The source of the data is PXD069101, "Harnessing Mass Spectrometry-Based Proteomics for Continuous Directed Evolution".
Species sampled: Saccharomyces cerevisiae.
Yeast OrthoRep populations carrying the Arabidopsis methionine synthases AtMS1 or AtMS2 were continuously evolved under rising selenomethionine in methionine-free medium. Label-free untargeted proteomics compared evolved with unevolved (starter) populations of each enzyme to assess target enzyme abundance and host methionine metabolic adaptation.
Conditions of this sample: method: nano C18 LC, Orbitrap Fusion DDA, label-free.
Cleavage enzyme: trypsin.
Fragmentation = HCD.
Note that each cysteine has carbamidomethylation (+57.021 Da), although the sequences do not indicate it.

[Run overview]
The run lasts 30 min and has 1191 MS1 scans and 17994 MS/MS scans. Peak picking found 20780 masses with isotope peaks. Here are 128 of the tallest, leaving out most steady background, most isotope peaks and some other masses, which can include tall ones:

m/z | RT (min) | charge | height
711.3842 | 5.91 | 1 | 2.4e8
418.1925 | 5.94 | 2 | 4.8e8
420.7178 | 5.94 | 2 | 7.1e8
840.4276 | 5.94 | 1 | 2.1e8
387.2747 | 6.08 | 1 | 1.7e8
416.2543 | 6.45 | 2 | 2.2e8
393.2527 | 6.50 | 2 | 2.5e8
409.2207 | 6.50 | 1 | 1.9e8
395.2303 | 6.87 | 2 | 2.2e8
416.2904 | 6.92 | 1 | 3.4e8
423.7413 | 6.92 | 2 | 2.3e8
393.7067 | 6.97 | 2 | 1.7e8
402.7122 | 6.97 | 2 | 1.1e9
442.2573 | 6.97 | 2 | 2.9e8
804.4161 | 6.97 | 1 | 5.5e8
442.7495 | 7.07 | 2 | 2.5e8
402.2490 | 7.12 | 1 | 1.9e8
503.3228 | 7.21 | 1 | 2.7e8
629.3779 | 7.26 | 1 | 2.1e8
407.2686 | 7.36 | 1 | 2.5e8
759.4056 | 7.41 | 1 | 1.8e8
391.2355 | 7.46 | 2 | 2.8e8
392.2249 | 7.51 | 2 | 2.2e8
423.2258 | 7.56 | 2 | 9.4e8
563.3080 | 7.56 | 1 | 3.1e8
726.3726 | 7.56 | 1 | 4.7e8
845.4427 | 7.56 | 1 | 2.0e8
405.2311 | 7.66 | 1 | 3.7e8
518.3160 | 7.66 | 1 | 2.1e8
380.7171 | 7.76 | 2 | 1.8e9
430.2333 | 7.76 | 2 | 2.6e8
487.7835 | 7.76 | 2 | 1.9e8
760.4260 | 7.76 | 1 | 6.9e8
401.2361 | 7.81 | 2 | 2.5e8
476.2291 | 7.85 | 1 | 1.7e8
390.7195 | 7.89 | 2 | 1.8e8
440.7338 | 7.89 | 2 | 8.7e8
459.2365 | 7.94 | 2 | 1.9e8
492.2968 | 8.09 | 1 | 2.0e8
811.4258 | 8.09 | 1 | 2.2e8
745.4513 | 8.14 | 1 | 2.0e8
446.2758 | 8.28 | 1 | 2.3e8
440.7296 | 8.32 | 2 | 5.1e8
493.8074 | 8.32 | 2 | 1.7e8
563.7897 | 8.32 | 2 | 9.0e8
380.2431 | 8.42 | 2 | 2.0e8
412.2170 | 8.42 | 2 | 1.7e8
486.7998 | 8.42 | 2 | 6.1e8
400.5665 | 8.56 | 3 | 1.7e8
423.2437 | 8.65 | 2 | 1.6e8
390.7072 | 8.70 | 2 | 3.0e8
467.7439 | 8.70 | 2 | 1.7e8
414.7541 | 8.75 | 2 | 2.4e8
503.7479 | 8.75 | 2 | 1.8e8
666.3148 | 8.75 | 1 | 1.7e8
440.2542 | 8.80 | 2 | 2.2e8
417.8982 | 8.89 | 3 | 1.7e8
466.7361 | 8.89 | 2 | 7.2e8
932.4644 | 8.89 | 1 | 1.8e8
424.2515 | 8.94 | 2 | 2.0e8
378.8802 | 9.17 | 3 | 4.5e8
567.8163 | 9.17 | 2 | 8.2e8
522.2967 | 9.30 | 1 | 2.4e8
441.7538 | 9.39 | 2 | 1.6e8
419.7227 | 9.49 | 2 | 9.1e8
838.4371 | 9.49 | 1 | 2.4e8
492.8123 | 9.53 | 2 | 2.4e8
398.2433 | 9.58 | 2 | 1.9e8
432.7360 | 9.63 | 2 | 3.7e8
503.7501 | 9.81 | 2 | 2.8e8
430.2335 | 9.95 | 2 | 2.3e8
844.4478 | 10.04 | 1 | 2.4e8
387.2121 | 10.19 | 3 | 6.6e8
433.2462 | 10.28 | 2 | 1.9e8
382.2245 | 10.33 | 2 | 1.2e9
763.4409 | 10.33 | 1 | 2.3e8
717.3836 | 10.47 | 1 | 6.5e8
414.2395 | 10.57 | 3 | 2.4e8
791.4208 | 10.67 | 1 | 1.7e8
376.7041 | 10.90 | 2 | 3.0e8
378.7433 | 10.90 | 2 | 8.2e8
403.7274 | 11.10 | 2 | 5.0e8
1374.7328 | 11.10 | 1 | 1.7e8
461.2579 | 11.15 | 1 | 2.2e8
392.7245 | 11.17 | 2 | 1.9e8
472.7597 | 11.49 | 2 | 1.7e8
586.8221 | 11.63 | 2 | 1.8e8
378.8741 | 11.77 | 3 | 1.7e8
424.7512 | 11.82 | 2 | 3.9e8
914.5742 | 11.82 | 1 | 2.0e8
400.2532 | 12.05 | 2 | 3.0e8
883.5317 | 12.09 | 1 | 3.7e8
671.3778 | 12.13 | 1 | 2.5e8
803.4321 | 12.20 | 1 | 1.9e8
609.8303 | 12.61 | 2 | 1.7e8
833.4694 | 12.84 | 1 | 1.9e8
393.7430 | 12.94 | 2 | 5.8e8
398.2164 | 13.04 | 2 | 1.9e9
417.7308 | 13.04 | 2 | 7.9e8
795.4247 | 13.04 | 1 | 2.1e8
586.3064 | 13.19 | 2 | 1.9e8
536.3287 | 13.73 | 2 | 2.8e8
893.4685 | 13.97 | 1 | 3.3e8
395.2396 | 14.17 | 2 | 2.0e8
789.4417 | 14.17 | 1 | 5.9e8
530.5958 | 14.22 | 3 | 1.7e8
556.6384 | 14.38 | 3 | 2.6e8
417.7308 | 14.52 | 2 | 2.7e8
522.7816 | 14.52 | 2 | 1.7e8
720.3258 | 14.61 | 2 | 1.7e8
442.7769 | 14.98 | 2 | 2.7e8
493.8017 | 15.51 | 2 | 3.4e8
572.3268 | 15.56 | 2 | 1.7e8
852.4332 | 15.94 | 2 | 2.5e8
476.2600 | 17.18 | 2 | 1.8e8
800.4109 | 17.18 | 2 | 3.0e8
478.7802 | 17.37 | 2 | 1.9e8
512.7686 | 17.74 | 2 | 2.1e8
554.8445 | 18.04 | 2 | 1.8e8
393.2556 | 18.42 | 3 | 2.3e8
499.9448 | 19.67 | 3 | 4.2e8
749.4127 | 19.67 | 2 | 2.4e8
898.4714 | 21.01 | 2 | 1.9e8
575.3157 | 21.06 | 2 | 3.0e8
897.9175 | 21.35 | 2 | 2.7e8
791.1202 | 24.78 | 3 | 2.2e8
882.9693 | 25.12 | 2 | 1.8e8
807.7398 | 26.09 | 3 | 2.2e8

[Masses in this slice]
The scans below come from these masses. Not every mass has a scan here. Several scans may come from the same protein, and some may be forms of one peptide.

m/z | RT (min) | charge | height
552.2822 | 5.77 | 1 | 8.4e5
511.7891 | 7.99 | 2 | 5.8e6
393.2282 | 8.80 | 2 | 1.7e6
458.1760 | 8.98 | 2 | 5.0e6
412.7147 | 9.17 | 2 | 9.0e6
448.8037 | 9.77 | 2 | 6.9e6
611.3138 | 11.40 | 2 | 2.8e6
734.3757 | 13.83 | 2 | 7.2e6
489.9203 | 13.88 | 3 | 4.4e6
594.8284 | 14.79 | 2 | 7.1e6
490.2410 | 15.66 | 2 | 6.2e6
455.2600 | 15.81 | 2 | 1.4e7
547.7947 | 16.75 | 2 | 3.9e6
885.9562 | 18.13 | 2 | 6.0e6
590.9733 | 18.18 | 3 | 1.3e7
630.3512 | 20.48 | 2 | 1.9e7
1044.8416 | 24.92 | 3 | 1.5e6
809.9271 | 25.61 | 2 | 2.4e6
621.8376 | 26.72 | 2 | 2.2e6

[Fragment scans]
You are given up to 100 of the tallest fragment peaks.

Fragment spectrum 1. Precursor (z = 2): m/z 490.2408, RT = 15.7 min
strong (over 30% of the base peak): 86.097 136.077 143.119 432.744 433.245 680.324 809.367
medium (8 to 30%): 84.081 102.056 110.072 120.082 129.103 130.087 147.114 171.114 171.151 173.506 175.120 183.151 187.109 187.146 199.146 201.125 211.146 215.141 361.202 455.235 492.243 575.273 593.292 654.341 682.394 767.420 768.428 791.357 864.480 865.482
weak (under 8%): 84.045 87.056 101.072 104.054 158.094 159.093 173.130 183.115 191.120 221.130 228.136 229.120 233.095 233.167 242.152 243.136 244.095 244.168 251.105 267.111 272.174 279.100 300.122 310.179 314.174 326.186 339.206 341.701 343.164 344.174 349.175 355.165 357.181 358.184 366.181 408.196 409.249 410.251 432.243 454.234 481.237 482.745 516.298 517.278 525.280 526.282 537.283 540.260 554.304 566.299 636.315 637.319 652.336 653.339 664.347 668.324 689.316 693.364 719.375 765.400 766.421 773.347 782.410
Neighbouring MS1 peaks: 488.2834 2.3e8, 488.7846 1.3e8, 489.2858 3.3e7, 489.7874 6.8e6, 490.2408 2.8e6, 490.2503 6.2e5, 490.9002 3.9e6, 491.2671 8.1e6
Peptide call: GIESTMWR (prob. 0.99)
Identified fragments: 84.045 is immonium E-H2O | 86.097 is immonium L/I | 102.056 is immonium E | 104.054 is immonium M | 143.119 is a(2) | 158.094 is y(1)-NH3 | 159.093 is immonium W | 171.114 is b(2) | 175.120 is y(1) | 344.174 is y(2)-NH3 | 361.202 is y(2) | 481.237 is p-H2O²⁺ | 492.243 is y(3) | 593.292 is y(4) | 680.324 is y(5) | 791.357 is y(6)-H2O | 809.367 is y(6)

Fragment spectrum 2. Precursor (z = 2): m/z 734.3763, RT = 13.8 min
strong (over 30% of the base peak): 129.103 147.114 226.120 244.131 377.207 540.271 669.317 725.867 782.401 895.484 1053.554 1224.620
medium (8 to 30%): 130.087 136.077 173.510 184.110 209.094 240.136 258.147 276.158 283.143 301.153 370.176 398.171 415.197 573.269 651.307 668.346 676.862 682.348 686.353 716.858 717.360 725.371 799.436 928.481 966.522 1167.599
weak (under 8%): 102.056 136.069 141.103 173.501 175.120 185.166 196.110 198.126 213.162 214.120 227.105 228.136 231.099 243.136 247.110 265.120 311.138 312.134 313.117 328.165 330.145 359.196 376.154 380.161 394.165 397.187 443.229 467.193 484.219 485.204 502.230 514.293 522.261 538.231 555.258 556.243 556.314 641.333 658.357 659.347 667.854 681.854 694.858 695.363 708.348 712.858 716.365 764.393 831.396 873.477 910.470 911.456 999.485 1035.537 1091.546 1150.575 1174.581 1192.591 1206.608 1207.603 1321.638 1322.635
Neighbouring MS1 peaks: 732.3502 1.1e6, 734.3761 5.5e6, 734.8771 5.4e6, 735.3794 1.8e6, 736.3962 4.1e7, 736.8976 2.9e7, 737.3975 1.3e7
Peptide call: DKGNSALLEYTEK (prob. 0.99)
Identified fragments: 102.056 is immonium E | 129.103 is y(1)-H2O | 130.087 is y(1)-NH3 | 136.077 is immonium Y | 147.114 is y(1) | 226.120 is b(2)-H2O | 227.105 is b(2)-NH3 | 231.099 is internal TE | 243.136 is internal LE | 244.131 is b(2) | 247.110 is internal YT-H2O | 258.147 is y(2)-H2O | 265.120 is internal YT | 276.158 is y(2) | 283.143 is b(3)-H2O | 301.153 is b(3) | 330.145 is internal GNSA | 359.196 is y(3)-H2O | 376.154 is internal EYT-H2O | 377.207 is y(3) | 394.165 is internal EYT | 397.187 is b(4)-H2O | 398.171 is b(4)-NH3 | 415.197 is b(4) | 484.219 is b(5)-H2O | 485.204 is b(5)-NH3 | 502.230 is b(5) | 522.261 is y(4)-H2O | 540.271 is y(4) | 555.258 is b(6)-H2O | 556.243 is b(6)-NH3 | 573.269 is b(6) | 651.307 is y(5)-H2O | 658.357 is a(7) | 667.854 is y(12)-H2O²⁺ | 668.346 is b(7)-H2O | 669.317 is y(5) | 676.862 is y(12)²⁺ | 686.353 is b(7) | 725.371 is p-H2O²⁺ | 725.867 is p-NH3²⁺ | 764.393 is y(6)-H2O | 782.401 is y(6) | 799.436 is b(8) | 895.484 is y(7) | 910.470 is b(9)-H2O | 911.456 is b(9)-NH3 | 928.481 is b(9) | 966.522 is y(8) | 1035.537 is y(9)-H2O | 1053.554 is y(9) | 1091.546 is b(10) | 1150.575 is y(10)-NH3 | 1167.599 is y(10) | 1174.581 is b(11)-H2O | 1192.591 is b(11) | 1206.608 is y(11)-H2O | 1207.603 is y(11)-NH3 | 1224.620 is y(11) | 1321.638 is b(12) | 1322.635 is b(12)+i

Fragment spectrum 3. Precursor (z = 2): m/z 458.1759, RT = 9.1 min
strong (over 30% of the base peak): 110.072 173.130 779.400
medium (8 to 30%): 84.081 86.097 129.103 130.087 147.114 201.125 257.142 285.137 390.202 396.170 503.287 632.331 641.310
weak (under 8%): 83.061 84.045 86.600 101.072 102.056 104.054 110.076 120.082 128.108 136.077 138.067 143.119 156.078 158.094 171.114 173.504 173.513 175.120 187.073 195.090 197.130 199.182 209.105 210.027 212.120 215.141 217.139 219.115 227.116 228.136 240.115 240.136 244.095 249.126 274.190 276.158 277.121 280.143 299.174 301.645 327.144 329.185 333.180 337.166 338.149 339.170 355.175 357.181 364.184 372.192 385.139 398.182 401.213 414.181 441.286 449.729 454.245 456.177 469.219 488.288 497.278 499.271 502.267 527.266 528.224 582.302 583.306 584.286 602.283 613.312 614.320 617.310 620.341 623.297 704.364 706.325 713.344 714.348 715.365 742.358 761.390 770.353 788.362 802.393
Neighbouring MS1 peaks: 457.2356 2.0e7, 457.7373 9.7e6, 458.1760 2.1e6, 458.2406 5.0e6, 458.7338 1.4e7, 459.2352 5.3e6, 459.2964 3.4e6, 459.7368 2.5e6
Peptide call: none found

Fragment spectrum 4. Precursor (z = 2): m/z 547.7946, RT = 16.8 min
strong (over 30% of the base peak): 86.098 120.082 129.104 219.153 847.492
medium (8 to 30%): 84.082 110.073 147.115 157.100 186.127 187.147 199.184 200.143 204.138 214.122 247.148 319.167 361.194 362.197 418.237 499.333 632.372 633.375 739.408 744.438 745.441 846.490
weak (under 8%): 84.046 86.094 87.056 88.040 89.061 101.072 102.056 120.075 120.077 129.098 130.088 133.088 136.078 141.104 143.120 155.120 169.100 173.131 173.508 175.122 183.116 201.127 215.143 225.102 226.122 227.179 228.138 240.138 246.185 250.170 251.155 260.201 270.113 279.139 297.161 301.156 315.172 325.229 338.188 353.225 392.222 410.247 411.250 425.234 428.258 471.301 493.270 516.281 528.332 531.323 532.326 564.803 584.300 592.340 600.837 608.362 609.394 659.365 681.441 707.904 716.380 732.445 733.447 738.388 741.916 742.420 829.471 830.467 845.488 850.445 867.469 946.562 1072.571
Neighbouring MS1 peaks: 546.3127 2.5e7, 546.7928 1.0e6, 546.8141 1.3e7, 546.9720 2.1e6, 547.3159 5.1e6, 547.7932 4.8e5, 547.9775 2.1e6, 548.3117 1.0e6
Peptide call: TLDSFLDVGK (prob. 0.90); TLDSFLVDGK (prob. 0.05)
The peaks leave doubt about the order of one residue pair.
Identified fragments, assuming the first: 84.082 is immonium K-NH3 | 86.098 is immonium L/I | 88.040 is immonium D | 120.082 is immonium F | 129.104 is y(1)-H2O | 130.088 is y(1)-NH3 | 147.115 is y(1) | 186.127 is y(2)-H2O | 187.147 is a(2) | 204.138 is y(2) | 215.143 is b(2) | 418.237 is y(4) | 531.323 is y(5)

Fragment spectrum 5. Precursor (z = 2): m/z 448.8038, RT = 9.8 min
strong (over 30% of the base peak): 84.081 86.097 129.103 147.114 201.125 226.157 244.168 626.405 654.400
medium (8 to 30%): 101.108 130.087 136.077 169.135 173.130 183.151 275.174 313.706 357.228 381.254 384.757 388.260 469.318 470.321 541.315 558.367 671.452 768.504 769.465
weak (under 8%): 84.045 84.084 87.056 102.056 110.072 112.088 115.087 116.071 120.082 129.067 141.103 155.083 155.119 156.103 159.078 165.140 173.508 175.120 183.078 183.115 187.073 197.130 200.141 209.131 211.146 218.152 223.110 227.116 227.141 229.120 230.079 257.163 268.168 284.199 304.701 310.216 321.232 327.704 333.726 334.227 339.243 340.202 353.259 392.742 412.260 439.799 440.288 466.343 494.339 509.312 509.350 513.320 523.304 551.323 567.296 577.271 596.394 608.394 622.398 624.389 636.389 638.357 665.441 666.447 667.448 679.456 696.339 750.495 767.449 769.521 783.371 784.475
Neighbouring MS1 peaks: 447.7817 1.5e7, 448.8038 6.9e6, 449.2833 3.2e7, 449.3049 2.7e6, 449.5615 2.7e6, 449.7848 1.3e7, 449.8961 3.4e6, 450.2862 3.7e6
Peptide call: KPIGLIGAK (prob. 0.99)
Identified fragments: 84.081 is immonium K-NH3 | 86.097 is immonium L/I | 101.108 is a(1) | 129.103 is y(1)-H2O | 130.087 is y(1)-NH3 | 147.114 is y(1) | 200.141 is y(2)-H2O | 201.125 is y(2)-NH3 | 209.131 is b(2)-NH3 | 218.152 is y(2) | 226.157 is b(2) | 257.163 is y(3)-H2O | 268.168 is internal PIG | 275.174 is y(3) | 284.199 is internal IGL | 321.232 is b(3)-H2O | 339.243 is b(3) | 381.254 is internal PIGL | 384.757 is y(8)²⁺ | 388.260 is y(4) | 439.799 is p-H2O²⁺ | 440.288 is p-NH3²⁺ | 494.339 is internal PIGLI | 509.350 is b(5) | 558.367 is y(6) | 671.452 is y(7) | 679.456 is b(7) | 750.495 is b(8) | 768.504 is y(8)

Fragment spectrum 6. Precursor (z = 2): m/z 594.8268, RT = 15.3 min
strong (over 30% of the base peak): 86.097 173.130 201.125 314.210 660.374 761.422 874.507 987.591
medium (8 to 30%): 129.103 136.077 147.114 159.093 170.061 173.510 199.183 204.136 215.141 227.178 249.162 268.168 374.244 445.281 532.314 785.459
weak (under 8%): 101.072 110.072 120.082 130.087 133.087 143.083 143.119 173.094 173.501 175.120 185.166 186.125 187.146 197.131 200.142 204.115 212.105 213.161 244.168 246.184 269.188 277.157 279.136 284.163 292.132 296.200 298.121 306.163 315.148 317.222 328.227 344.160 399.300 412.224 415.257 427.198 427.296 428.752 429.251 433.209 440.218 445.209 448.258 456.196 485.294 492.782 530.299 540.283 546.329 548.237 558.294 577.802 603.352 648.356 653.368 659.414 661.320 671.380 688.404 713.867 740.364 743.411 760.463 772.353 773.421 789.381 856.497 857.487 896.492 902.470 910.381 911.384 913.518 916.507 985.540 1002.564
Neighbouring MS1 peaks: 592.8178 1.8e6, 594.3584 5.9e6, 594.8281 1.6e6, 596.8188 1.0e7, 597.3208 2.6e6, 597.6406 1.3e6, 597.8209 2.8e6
Peptide call: WQNTISNVVK (prob. 0.99)
Identified fragments: 86.097 is immonium L/I | 101.072 is immonium Q | 129.103 is y(1)-H2O | 130.087 is y(1)-NH3 | 147.114 is y(1) | 159.093 is immonium W | 246.184 is y(2) | 298.121 is b(2)-NH3 | 315.148 is b(2) | 328.227 is y(3)-NH3 | 428.752 is y(8)-H2O²⁺ | 492.782 is y(9)-H2O²⁺ | 546.329 is y(5) | 659.414 is y(6) | 760.463 is y(7) | 856.497 is y(8)-H2O | 857.487 is y(8)-NH3 | 874.507 is y(8) | 985.540 is y(9)-NH3 | 1002.564 is y(9)

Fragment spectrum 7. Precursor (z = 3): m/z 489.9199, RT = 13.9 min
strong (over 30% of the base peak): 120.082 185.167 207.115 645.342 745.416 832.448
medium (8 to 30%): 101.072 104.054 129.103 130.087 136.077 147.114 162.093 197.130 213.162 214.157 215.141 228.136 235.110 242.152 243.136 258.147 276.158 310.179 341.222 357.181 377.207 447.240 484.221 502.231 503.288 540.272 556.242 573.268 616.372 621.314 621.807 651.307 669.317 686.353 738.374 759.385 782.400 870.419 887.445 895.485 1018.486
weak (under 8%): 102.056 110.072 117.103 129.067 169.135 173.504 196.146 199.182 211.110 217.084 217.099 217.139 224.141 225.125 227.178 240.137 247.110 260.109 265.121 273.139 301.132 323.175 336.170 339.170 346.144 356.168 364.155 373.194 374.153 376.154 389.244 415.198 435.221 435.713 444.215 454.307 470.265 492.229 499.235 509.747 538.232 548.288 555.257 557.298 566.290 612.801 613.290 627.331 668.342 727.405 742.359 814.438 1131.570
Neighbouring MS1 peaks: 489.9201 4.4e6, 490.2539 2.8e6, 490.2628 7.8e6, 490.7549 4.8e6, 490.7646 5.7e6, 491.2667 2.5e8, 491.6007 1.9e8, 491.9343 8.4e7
The same neutral mass as scan 2, in a different charge state and at about the same time. Recurring here: scan 2's b(7), y(1), y(2), y(3), y(4), y(5), y(6) and y(7).
Peptide call: DKGNSALLEYTEK (prob. 0.99)
Identified fragments: 102.056 is immonium E | 129.103 is y(1)-H2O | 130.087 is y(1)-NH3 | 136.077 is immonium Y | 147.114 is y(1) | 258.147 is y(2)-H2O | 276.158 is y(2) | 377.207 is y(3) | 415.198 is b(4) | 484.221 is b(5)-H2O | 502.231 is b(5) | 540.272 is y(4) | 555.257 is b(6)-H2O | 556.242 is b(6)-NH3 | 573.268 is b(6) | 651.307 is y(5)-H2O | 668.342 is b(7)-H2O | 669.317 is y(5) | 686.353 is b(7) | 782.400 is y(6) | 895.485 is y(7)

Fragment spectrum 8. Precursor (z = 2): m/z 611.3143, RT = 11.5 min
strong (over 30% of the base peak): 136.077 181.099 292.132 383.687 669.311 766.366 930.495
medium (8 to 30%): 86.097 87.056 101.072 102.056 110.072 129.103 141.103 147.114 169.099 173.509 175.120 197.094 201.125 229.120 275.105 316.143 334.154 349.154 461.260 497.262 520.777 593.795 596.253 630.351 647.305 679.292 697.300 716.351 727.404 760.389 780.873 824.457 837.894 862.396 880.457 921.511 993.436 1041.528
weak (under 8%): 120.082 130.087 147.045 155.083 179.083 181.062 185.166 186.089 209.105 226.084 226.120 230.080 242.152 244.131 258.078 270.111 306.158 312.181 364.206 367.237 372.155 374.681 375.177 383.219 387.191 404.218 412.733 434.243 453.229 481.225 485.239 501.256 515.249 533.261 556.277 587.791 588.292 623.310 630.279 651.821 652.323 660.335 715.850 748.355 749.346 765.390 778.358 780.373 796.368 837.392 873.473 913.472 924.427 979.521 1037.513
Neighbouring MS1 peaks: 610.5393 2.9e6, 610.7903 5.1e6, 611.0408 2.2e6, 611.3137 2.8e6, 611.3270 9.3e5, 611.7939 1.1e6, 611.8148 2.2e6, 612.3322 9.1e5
Peptide call: YQGLINEQEK (prob. 0.99)
Identified fragments: 86.097 is immonium L/I | 87.056 is immonium N | 101.072 is immonium Q | 102.056 is immonium E | 129.103 is y(1)-H2O | 130.087 is y(1)-NH3 | 136.077 is immonium Y | 147.114 is y(1) | 275.105 is b(2)-NH3 | 292.132 is b(2) | 349.154 is b(3) | 372.155 is internal NEQ | 387.191 is y(3)-NH3 | 404.218 is y(3) | 485.239 is internal INEQ | 515.249 is y(4)-H2O | 520.777 is y(9)-H2O²⁺ | 533.261 is y(4) | 630.279 is y(5)-NH3 | 647.305 is y(5) | 760.389 is y(6) | 873.473 is y(7) | 913.472 is y(8)-NH3 | 930.495 is y(8) | 1041.528 is y(9)-NH3

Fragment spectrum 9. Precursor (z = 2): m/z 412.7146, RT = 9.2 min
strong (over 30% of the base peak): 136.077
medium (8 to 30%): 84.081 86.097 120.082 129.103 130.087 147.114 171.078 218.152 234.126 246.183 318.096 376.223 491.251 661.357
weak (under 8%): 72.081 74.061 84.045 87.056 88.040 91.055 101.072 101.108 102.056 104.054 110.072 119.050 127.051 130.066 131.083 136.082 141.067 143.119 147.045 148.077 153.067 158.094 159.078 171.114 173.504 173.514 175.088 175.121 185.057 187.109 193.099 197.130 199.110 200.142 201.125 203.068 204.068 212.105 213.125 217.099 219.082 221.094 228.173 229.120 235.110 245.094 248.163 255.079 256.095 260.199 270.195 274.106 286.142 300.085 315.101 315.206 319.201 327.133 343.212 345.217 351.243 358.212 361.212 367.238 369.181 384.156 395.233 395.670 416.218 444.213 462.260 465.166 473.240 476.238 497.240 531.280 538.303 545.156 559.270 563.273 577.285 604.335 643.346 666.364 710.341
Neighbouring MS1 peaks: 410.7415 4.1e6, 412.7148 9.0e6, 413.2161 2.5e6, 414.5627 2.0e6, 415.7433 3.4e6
Peptide call: YGLDGTAK (prob. 0.99)
Identified fragments: 74.061 is immonium T | 84.081 is immonium K-NH3 | 86.097 is immonium L/I | 88.040 is immonium D | 101.108 is immonium K | 129.103 is y(1)-H2O | 130.087 is y(1)-NH3 | 131.083 is internal GT-CO | 136.077 is immonium Y | 141.067 is internal GT-H2O | 143.119 is internal GL-CO | 147.114 is y(1) | 159.078 is internal GT | 171.114 is internal GL | 193.099 is a(2) | 200.142 is y(2)-H2O | 201.125 is y(2)-NH3 | 218.152 is y(2) | 221.094 is b(2) | 229.120 is internal LD | 256.095 is internal DGT-H2O | 274.106 is internal DGT | 286.142 is internal GLD | 319.201 is y(3) | 358.212 is y(4)-H2O | 376.223 is y(4) | 473.240 is y(5)-H2O | 491.251 is y(5) | 604.335 is y(6) | 643.346 is y(7)-H2O | 661.357 is y(7)

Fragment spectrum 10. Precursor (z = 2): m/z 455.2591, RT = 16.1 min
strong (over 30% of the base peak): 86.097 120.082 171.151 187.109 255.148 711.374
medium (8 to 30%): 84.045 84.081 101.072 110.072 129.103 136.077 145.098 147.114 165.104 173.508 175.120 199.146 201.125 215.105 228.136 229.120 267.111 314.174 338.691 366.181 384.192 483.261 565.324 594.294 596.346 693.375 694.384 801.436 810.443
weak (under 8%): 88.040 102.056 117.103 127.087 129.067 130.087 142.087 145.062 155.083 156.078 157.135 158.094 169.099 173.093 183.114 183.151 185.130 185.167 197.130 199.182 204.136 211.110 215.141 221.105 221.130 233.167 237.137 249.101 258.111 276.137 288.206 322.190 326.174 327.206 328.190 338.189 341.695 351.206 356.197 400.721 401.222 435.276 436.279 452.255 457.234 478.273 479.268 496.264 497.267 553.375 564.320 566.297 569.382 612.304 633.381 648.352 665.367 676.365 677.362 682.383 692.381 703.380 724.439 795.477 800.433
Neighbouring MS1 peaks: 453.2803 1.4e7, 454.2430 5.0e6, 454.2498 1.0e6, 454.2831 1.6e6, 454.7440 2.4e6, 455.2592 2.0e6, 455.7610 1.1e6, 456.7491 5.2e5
Peptide call: unassigned

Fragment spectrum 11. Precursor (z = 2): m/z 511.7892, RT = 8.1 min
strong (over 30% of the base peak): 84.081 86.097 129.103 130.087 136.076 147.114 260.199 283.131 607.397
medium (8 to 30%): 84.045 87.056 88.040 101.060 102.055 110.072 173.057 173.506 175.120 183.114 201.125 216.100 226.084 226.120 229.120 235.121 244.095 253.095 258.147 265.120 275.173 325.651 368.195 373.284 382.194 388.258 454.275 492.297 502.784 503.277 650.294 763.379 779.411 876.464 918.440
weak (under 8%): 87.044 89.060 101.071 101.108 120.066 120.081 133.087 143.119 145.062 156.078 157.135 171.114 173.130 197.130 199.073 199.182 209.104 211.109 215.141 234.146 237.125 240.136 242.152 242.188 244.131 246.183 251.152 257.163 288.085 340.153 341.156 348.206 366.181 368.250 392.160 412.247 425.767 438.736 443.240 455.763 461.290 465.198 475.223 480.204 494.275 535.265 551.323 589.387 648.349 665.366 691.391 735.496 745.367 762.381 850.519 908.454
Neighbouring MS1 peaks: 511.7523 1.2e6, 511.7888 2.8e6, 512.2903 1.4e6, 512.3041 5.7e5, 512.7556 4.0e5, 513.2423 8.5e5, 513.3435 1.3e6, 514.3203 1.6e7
Peptide call: N[+0.9840]GDKPHLLK (prob. 0.99)
Identified fragments: 84.081 is immonium K-NH3 | 86.097 is immonium L/I | 88.040 is a(1) | 101.108 is immonium K | 110.072 is immonium H | 129.103 is y(1)-H2O | 130.087 is y(1)-NH3 | 145.062 is a(2) | 147.114 is y(1) | 173.057 is b(2) | 242.188 is y(2)-H2O | 260.199 is y(2) | 288.085 is b(3) | 325.651 is b(6)²⁺ | 348.206 is internal PHL | 368.250 is y(6)²⁺ | 373.284 is y(3) | 382.194 is b(7)²⁺ | 425.767 is y(7)²⁺ | 438.736 is b(8)²⁺ | 454.275 is y(8)²⁺ | 461.290 is internal PHLL | 502.784 is p-H2O²⁺ | 503.277 is p-NH3²⁺ | 607.397 is y(5) | 650.294 is b(6) | 735.496 is y(6) | 745.367 is b(7)-H2O | 763.379 is b(7) | 850.519 is y(7) | 876.464 is b(8)

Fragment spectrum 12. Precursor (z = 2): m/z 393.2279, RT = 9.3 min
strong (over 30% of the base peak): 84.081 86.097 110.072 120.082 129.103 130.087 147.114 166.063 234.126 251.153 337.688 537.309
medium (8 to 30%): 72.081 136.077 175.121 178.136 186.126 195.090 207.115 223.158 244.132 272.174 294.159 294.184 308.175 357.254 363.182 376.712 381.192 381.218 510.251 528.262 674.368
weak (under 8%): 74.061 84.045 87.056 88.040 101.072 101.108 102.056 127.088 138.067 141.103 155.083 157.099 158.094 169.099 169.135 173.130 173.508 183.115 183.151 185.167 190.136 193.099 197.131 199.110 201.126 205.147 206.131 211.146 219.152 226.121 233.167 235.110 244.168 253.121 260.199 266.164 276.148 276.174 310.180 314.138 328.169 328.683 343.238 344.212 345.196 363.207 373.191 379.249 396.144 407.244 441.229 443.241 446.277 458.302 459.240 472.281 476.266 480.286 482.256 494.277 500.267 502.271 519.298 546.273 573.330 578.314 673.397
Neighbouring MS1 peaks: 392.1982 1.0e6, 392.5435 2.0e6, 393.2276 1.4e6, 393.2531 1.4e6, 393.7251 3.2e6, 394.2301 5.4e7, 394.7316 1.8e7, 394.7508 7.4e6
Peptide call: no confident match

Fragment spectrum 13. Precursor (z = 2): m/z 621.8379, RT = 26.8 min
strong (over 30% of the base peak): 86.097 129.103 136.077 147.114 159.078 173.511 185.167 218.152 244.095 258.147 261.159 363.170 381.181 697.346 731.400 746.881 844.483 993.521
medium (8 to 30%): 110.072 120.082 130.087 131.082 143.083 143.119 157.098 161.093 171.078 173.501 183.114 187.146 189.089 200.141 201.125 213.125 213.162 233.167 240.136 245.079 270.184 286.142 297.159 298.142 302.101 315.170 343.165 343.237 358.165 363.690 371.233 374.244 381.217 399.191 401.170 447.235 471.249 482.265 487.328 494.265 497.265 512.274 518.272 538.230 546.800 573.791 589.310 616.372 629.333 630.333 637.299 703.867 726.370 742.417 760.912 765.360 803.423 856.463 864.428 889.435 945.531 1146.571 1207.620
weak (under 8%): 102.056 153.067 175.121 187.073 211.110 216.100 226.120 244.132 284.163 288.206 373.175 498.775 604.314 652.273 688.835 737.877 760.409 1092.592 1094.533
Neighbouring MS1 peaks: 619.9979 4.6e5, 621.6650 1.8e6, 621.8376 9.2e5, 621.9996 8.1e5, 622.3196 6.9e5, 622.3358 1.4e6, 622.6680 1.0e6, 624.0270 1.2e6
Peptide call: [-17.0265]-QVSTLDELLNK (prob. 0.99)
Identified fragments: 86.097 is immonium L/I | 102.056 is immonium E | 129.103 is y(1)-H2O | 130.087 is y(1)-NH3 | 147.114 is y(1) | 183.114 is a(2) | 211.110 is b(2) | 244.132 is y(2)-NH3 | 261.159 is y(2) | 298.142 is b(3) | 358.165 is internal LDE | 374.244 is y(3) | 381.181 is b(4)-H2O | 399.191 is b(4) | 471.249 is internal LDEL | 487.328 is y(4) | 494.265 is b(5)-H2O | 512.274 is b(5) | 616.372 is y(5) | 731.400 is y(6) | 844.483 is y(7) | 945.531 is y(8)

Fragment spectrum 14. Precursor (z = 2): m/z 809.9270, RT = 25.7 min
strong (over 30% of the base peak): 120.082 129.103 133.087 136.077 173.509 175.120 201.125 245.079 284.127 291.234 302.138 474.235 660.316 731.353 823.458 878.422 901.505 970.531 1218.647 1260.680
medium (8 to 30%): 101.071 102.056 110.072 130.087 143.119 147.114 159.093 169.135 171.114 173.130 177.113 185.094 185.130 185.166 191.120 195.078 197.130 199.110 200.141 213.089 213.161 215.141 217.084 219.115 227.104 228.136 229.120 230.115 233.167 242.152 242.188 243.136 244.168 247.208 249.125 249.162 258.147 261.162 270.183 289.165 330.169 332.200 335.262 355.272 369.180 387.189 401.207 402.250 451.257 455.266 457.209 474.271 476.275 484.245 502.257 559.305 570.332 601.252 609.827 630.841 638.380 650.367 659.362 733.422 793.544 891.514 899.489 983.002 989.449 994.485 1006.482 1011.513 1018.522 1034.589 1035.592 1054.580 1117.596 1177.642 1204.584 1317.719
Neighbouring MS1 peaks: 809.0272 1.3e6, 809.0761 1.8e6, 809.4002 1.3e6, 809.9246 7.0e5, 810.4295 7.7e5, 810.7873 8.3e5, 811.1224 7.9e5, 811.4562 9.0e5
Peptide call: [+42.0106]-STAVTFFGQHVLNR (prob. 0.99)
Identified fragments: 101.071 is immonium Q | 102.056 is a(1) | 110.072 is immonium H | 120.082 is immonium F | 175.120 is y(1) | 213.089 is b(2)-H2O | 284.127 is b(3)-H2O | 289.165 is y(2) | 302.138 is b(3) | 401.207 is b(4) | 402.250 is y(3) | 484.245 is b(5)-H2O | 502.257 is b(5) | 559.305 is y(9)²⁺ | 609.827 is y(10)²⁺ | 638.380 is y(5) | 659.362 is y(11)²⁺ | 823.458 is y(7) | 970.531 is y(8) | 1117.596 is y(9) | 1218.647 is y(10) | 1317.719 is y(11)

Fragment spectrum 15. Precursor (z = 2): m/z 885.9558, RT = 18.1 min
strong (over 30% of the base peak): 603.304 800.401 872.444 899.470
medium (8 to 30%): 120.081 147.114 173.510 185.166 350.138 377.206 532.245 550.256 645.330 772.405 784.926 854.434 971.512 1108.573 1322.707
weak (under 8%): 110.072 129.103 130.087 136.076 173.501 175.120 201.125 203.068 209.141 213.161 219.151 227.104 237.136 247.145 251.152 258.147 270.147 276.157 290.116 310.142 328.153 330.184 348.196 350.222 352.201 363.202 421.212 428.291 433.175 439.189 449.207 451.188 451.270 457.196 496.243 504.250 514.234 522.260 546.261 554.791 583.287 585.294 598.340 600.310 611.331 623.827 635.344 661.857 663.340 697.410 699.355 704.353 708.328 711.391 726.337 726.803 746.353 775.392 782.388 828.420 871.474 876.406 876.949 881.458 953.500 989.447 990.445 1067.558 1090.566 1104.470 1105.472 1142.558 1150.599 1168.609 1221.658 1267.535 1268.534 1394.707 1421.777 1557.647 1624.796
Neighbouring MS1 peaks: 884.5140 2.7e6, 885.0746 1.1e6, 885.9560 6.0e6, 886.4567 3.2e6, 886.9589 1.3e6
Peptide call: SDFVTLHVPATPETEK (prob. 0.99)
Identified fragments: 110.072 is immonium H | 120.081 is immonium F | 129.103 is y(1)-H2O | 130.087 is y(1)-NH3 | 147.114 is y(1) | 201.125 is internal VT | 203.068 is b(2) | 209.141 is internal HV-CO | 219.151 is internal FV-CO | 227.104 is internal PE | 237.136 is internal HV | 247.145 is internal FV | 251.152 is internal LH | 258.147 is y(2)-H2O | 270.147 is internal PAT | 276.157 is y(2) | 310.142 is internal TPE-H2O | 328.153 is internal TPE | 330.184 is internal FVT-H2O | 348.196 is internal FVT | 350.138 is b(3) | 350.222 is internal LHV | 352.201 is internal TLH | 377.206 is y(3) | 421.212 is a(4) | 449.207 is b(4) | 451.270 is internal VTLH | 457.196 is internal PETE | 496.243 is internal PATPE | 522.260 is a(5) | 532.245 is b(5)-H2O | 550.256 is b(5) | 554.791 is y(10)²⁺ | 585.294 is y(5)-H2O | 603.304 is y(5) | 611.331 is y(11)²⁺ | 635.344 is a(6) | 645.330 is b(6)-H2O | 661.857 is y(12)²⁺ | 663.340 is b(6) | 704.353 is y(6) | 711.391 is y(13)²⁺ | 772.405 is a(7) | 775.392 is y(7) | 782.388 is b(7)-H2O | 784.926 is y(14)²⁺ | 800.401 is b(7) | 854.434 is y(8)-H2O | 871.474 is a(8) | 872.444 is y(8) | 876.949 is p-H2O²⁺ | 881.458 is b(8)-H2O | 899.470 is b(8) | 953.500 is y(9)-H2O | 971.512 is y(9) | 1067.558 is b(10) | 1090.566 is y(10)-H2O | 1108.573 is y(10) | 1150.599 is b(11)-H2O | 1168.609 is b(11) | 1221.658 is y(11) | 1322.707 is y(12) | 1394.707 is b(13) | 1421.777 is y(13) | 1624.796 is b(15)

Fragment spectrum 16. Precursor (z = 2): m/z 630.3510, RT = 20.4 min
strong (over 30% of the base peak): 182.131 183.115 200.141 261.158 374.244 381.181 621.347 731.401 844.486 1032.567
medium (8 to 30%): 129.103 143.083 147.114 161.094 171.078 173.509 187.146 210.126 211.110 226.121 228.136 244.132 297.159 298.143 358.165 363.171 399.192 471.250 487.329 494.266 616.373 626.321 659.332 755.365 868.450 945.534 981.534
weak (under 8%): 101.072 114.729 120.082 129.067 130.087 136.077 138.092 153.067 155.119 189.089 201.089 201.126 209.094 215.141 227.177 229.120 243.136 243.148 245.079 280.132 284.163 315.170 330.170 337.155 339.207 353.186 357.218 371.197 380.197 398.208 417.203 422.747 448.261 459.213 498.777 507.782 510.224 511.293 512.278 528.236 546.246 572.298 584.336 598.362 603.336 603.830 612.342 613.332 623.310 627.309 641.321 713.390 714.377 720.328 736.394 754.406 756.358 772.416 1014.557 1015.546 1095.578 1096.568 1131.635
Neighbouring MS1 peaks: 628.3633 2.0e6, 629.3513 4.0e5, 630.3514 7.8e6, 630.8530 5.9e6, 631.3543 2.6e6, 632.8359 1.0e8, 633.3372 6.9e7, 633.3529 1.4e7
Relative to scan 13, the neutral mass is about 17.03 Da heavier. Recurring here: that scan's y(1), y(2), y(3), y(4), y(5), y(6), y(7) and y(8). Shifted by that mass: scan 13's b(2) to 228.136, b(3) to 315.170.
Peptide call: QVSTLDELLNK (prob. 0.99)
Identified fragments: 101.072 is a(1) | 129.103 is y(1)-H2O | 130.087 is y(1)-NH3 | 147.114 is y(1) | 161.094 is internal ST-CO | 171.078 is internal ST-H2O | 187.146 is internal TL-CO | 189.089 is internal ST | 200.141 is a(2) | 201.126 is internal LD-CO | 210.126 is b(2)-H2O | 211.110 is b(2)-NH3 | 215.141 is internal TL | 227.177 is internal LL | 228.136 is b(2) | 229.120 is internal LD | 243.136 is internal EL | 243.148 is y(2)-H2O | 244.132 is y(2)-NH3 | 245.079 is internal DE | 261.158 is y(2) | 297.159 is b(3)-H2O | 298.143 is b(3)-NH3 | 315.170 is b(3) | 330.170 is internal TLD | 357.218 is y(3)-NH3 | 358.165 is internal LDE | 374.244 is y(3) | 398.208 is b(4)-H2O | 399.192 is b(4)-NH3 | 417.203 is internal STLD | 422.747 is y(7)²⁺ | 459.213 is internal TLDE | 471.250 is internal LDEL | 487.329 is y(4) | 507.782 is y(9)-H2O²⁺ | 511.293 is b(5)-H2O | 512.278 is b(5)-NH3 | 598.362 is y(5)-H2O | 616.373 is y(5) | 621.347 is p-H2O²⁺ | 626.321 is b(6)-H2O | 627.309 is b(6)-NH3 | 713.390 is y(6)-H2O | 714.377 is y(6)-NH3 | 731.401 is y(6) | 755.365 is b(7)-H2O | 844.486 is y(7) | 868.450 is b(8)-H2O | 945.534 is y(8) | 981.534 is b(9)-H2O | 1014.557 is y(9)-H2O | 1015.546 is y(9)-NH3 | 1032.567 is y(9) | 1095.578 is b(10)-H2O | 1096.568 is b(10)-NH3 | 1131.635 is y(10)

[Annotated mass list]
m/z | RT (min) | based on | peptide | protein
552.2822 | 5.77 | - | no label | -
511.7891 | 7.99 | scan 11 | N[+0.9840]GDKPHLLK | RPL6B
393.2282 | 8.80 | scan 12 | no label | -
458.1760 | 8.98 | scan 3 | no label | -
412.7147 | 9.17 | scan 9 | YGLDGTAK | DAK1
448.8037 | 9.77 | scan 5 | KPIGLIGAK | SSZ1
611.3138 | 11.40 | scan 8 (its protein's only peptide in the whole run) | YQGLINEQEK | YET1 (rests on one peptide)
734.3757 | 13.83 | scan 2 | DKGNSALLEYTEK | HIS4
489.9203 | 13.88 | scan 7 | DKGNSALLEYTEK | HIS4
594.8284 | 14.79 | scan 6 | WQNTISNVVK | NMA111
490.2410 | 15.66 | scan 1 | GIESTMWR | ODC2
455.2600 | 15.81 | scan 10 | no label | -
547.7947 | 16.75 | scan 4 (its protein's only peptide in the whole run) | TLDSFLDVGK | ATP11 (rests on one peptide)
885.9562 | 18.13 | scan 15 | SDFVTLHVPATPETEK | SER33 (or a close relative)
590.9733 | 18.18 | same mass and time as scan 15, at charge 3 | SDFVTLHVPATPETEK | SER33 (or a close relative)
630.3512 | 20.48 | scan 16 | QVSTLDELLNK | SER33 (or a close relative)
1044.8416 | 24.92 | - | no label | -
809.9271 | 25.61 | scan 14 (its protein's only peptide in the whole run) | [+42.0106]-STAVTFFGQHVLNR | NPY1 (rests on one peptide)
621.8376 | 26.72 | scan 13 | [-17.0265]-QVSTLDELLNK | SER33 (or a close relative)

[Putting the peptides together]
- Scans 13, 15 and 16: 2 peptides of D-3-phosphoglycerate dehydrogenase 2 (SER33, P40510). These scans cover residues 240-266 of its 469 residues. Each could also come from a close relative.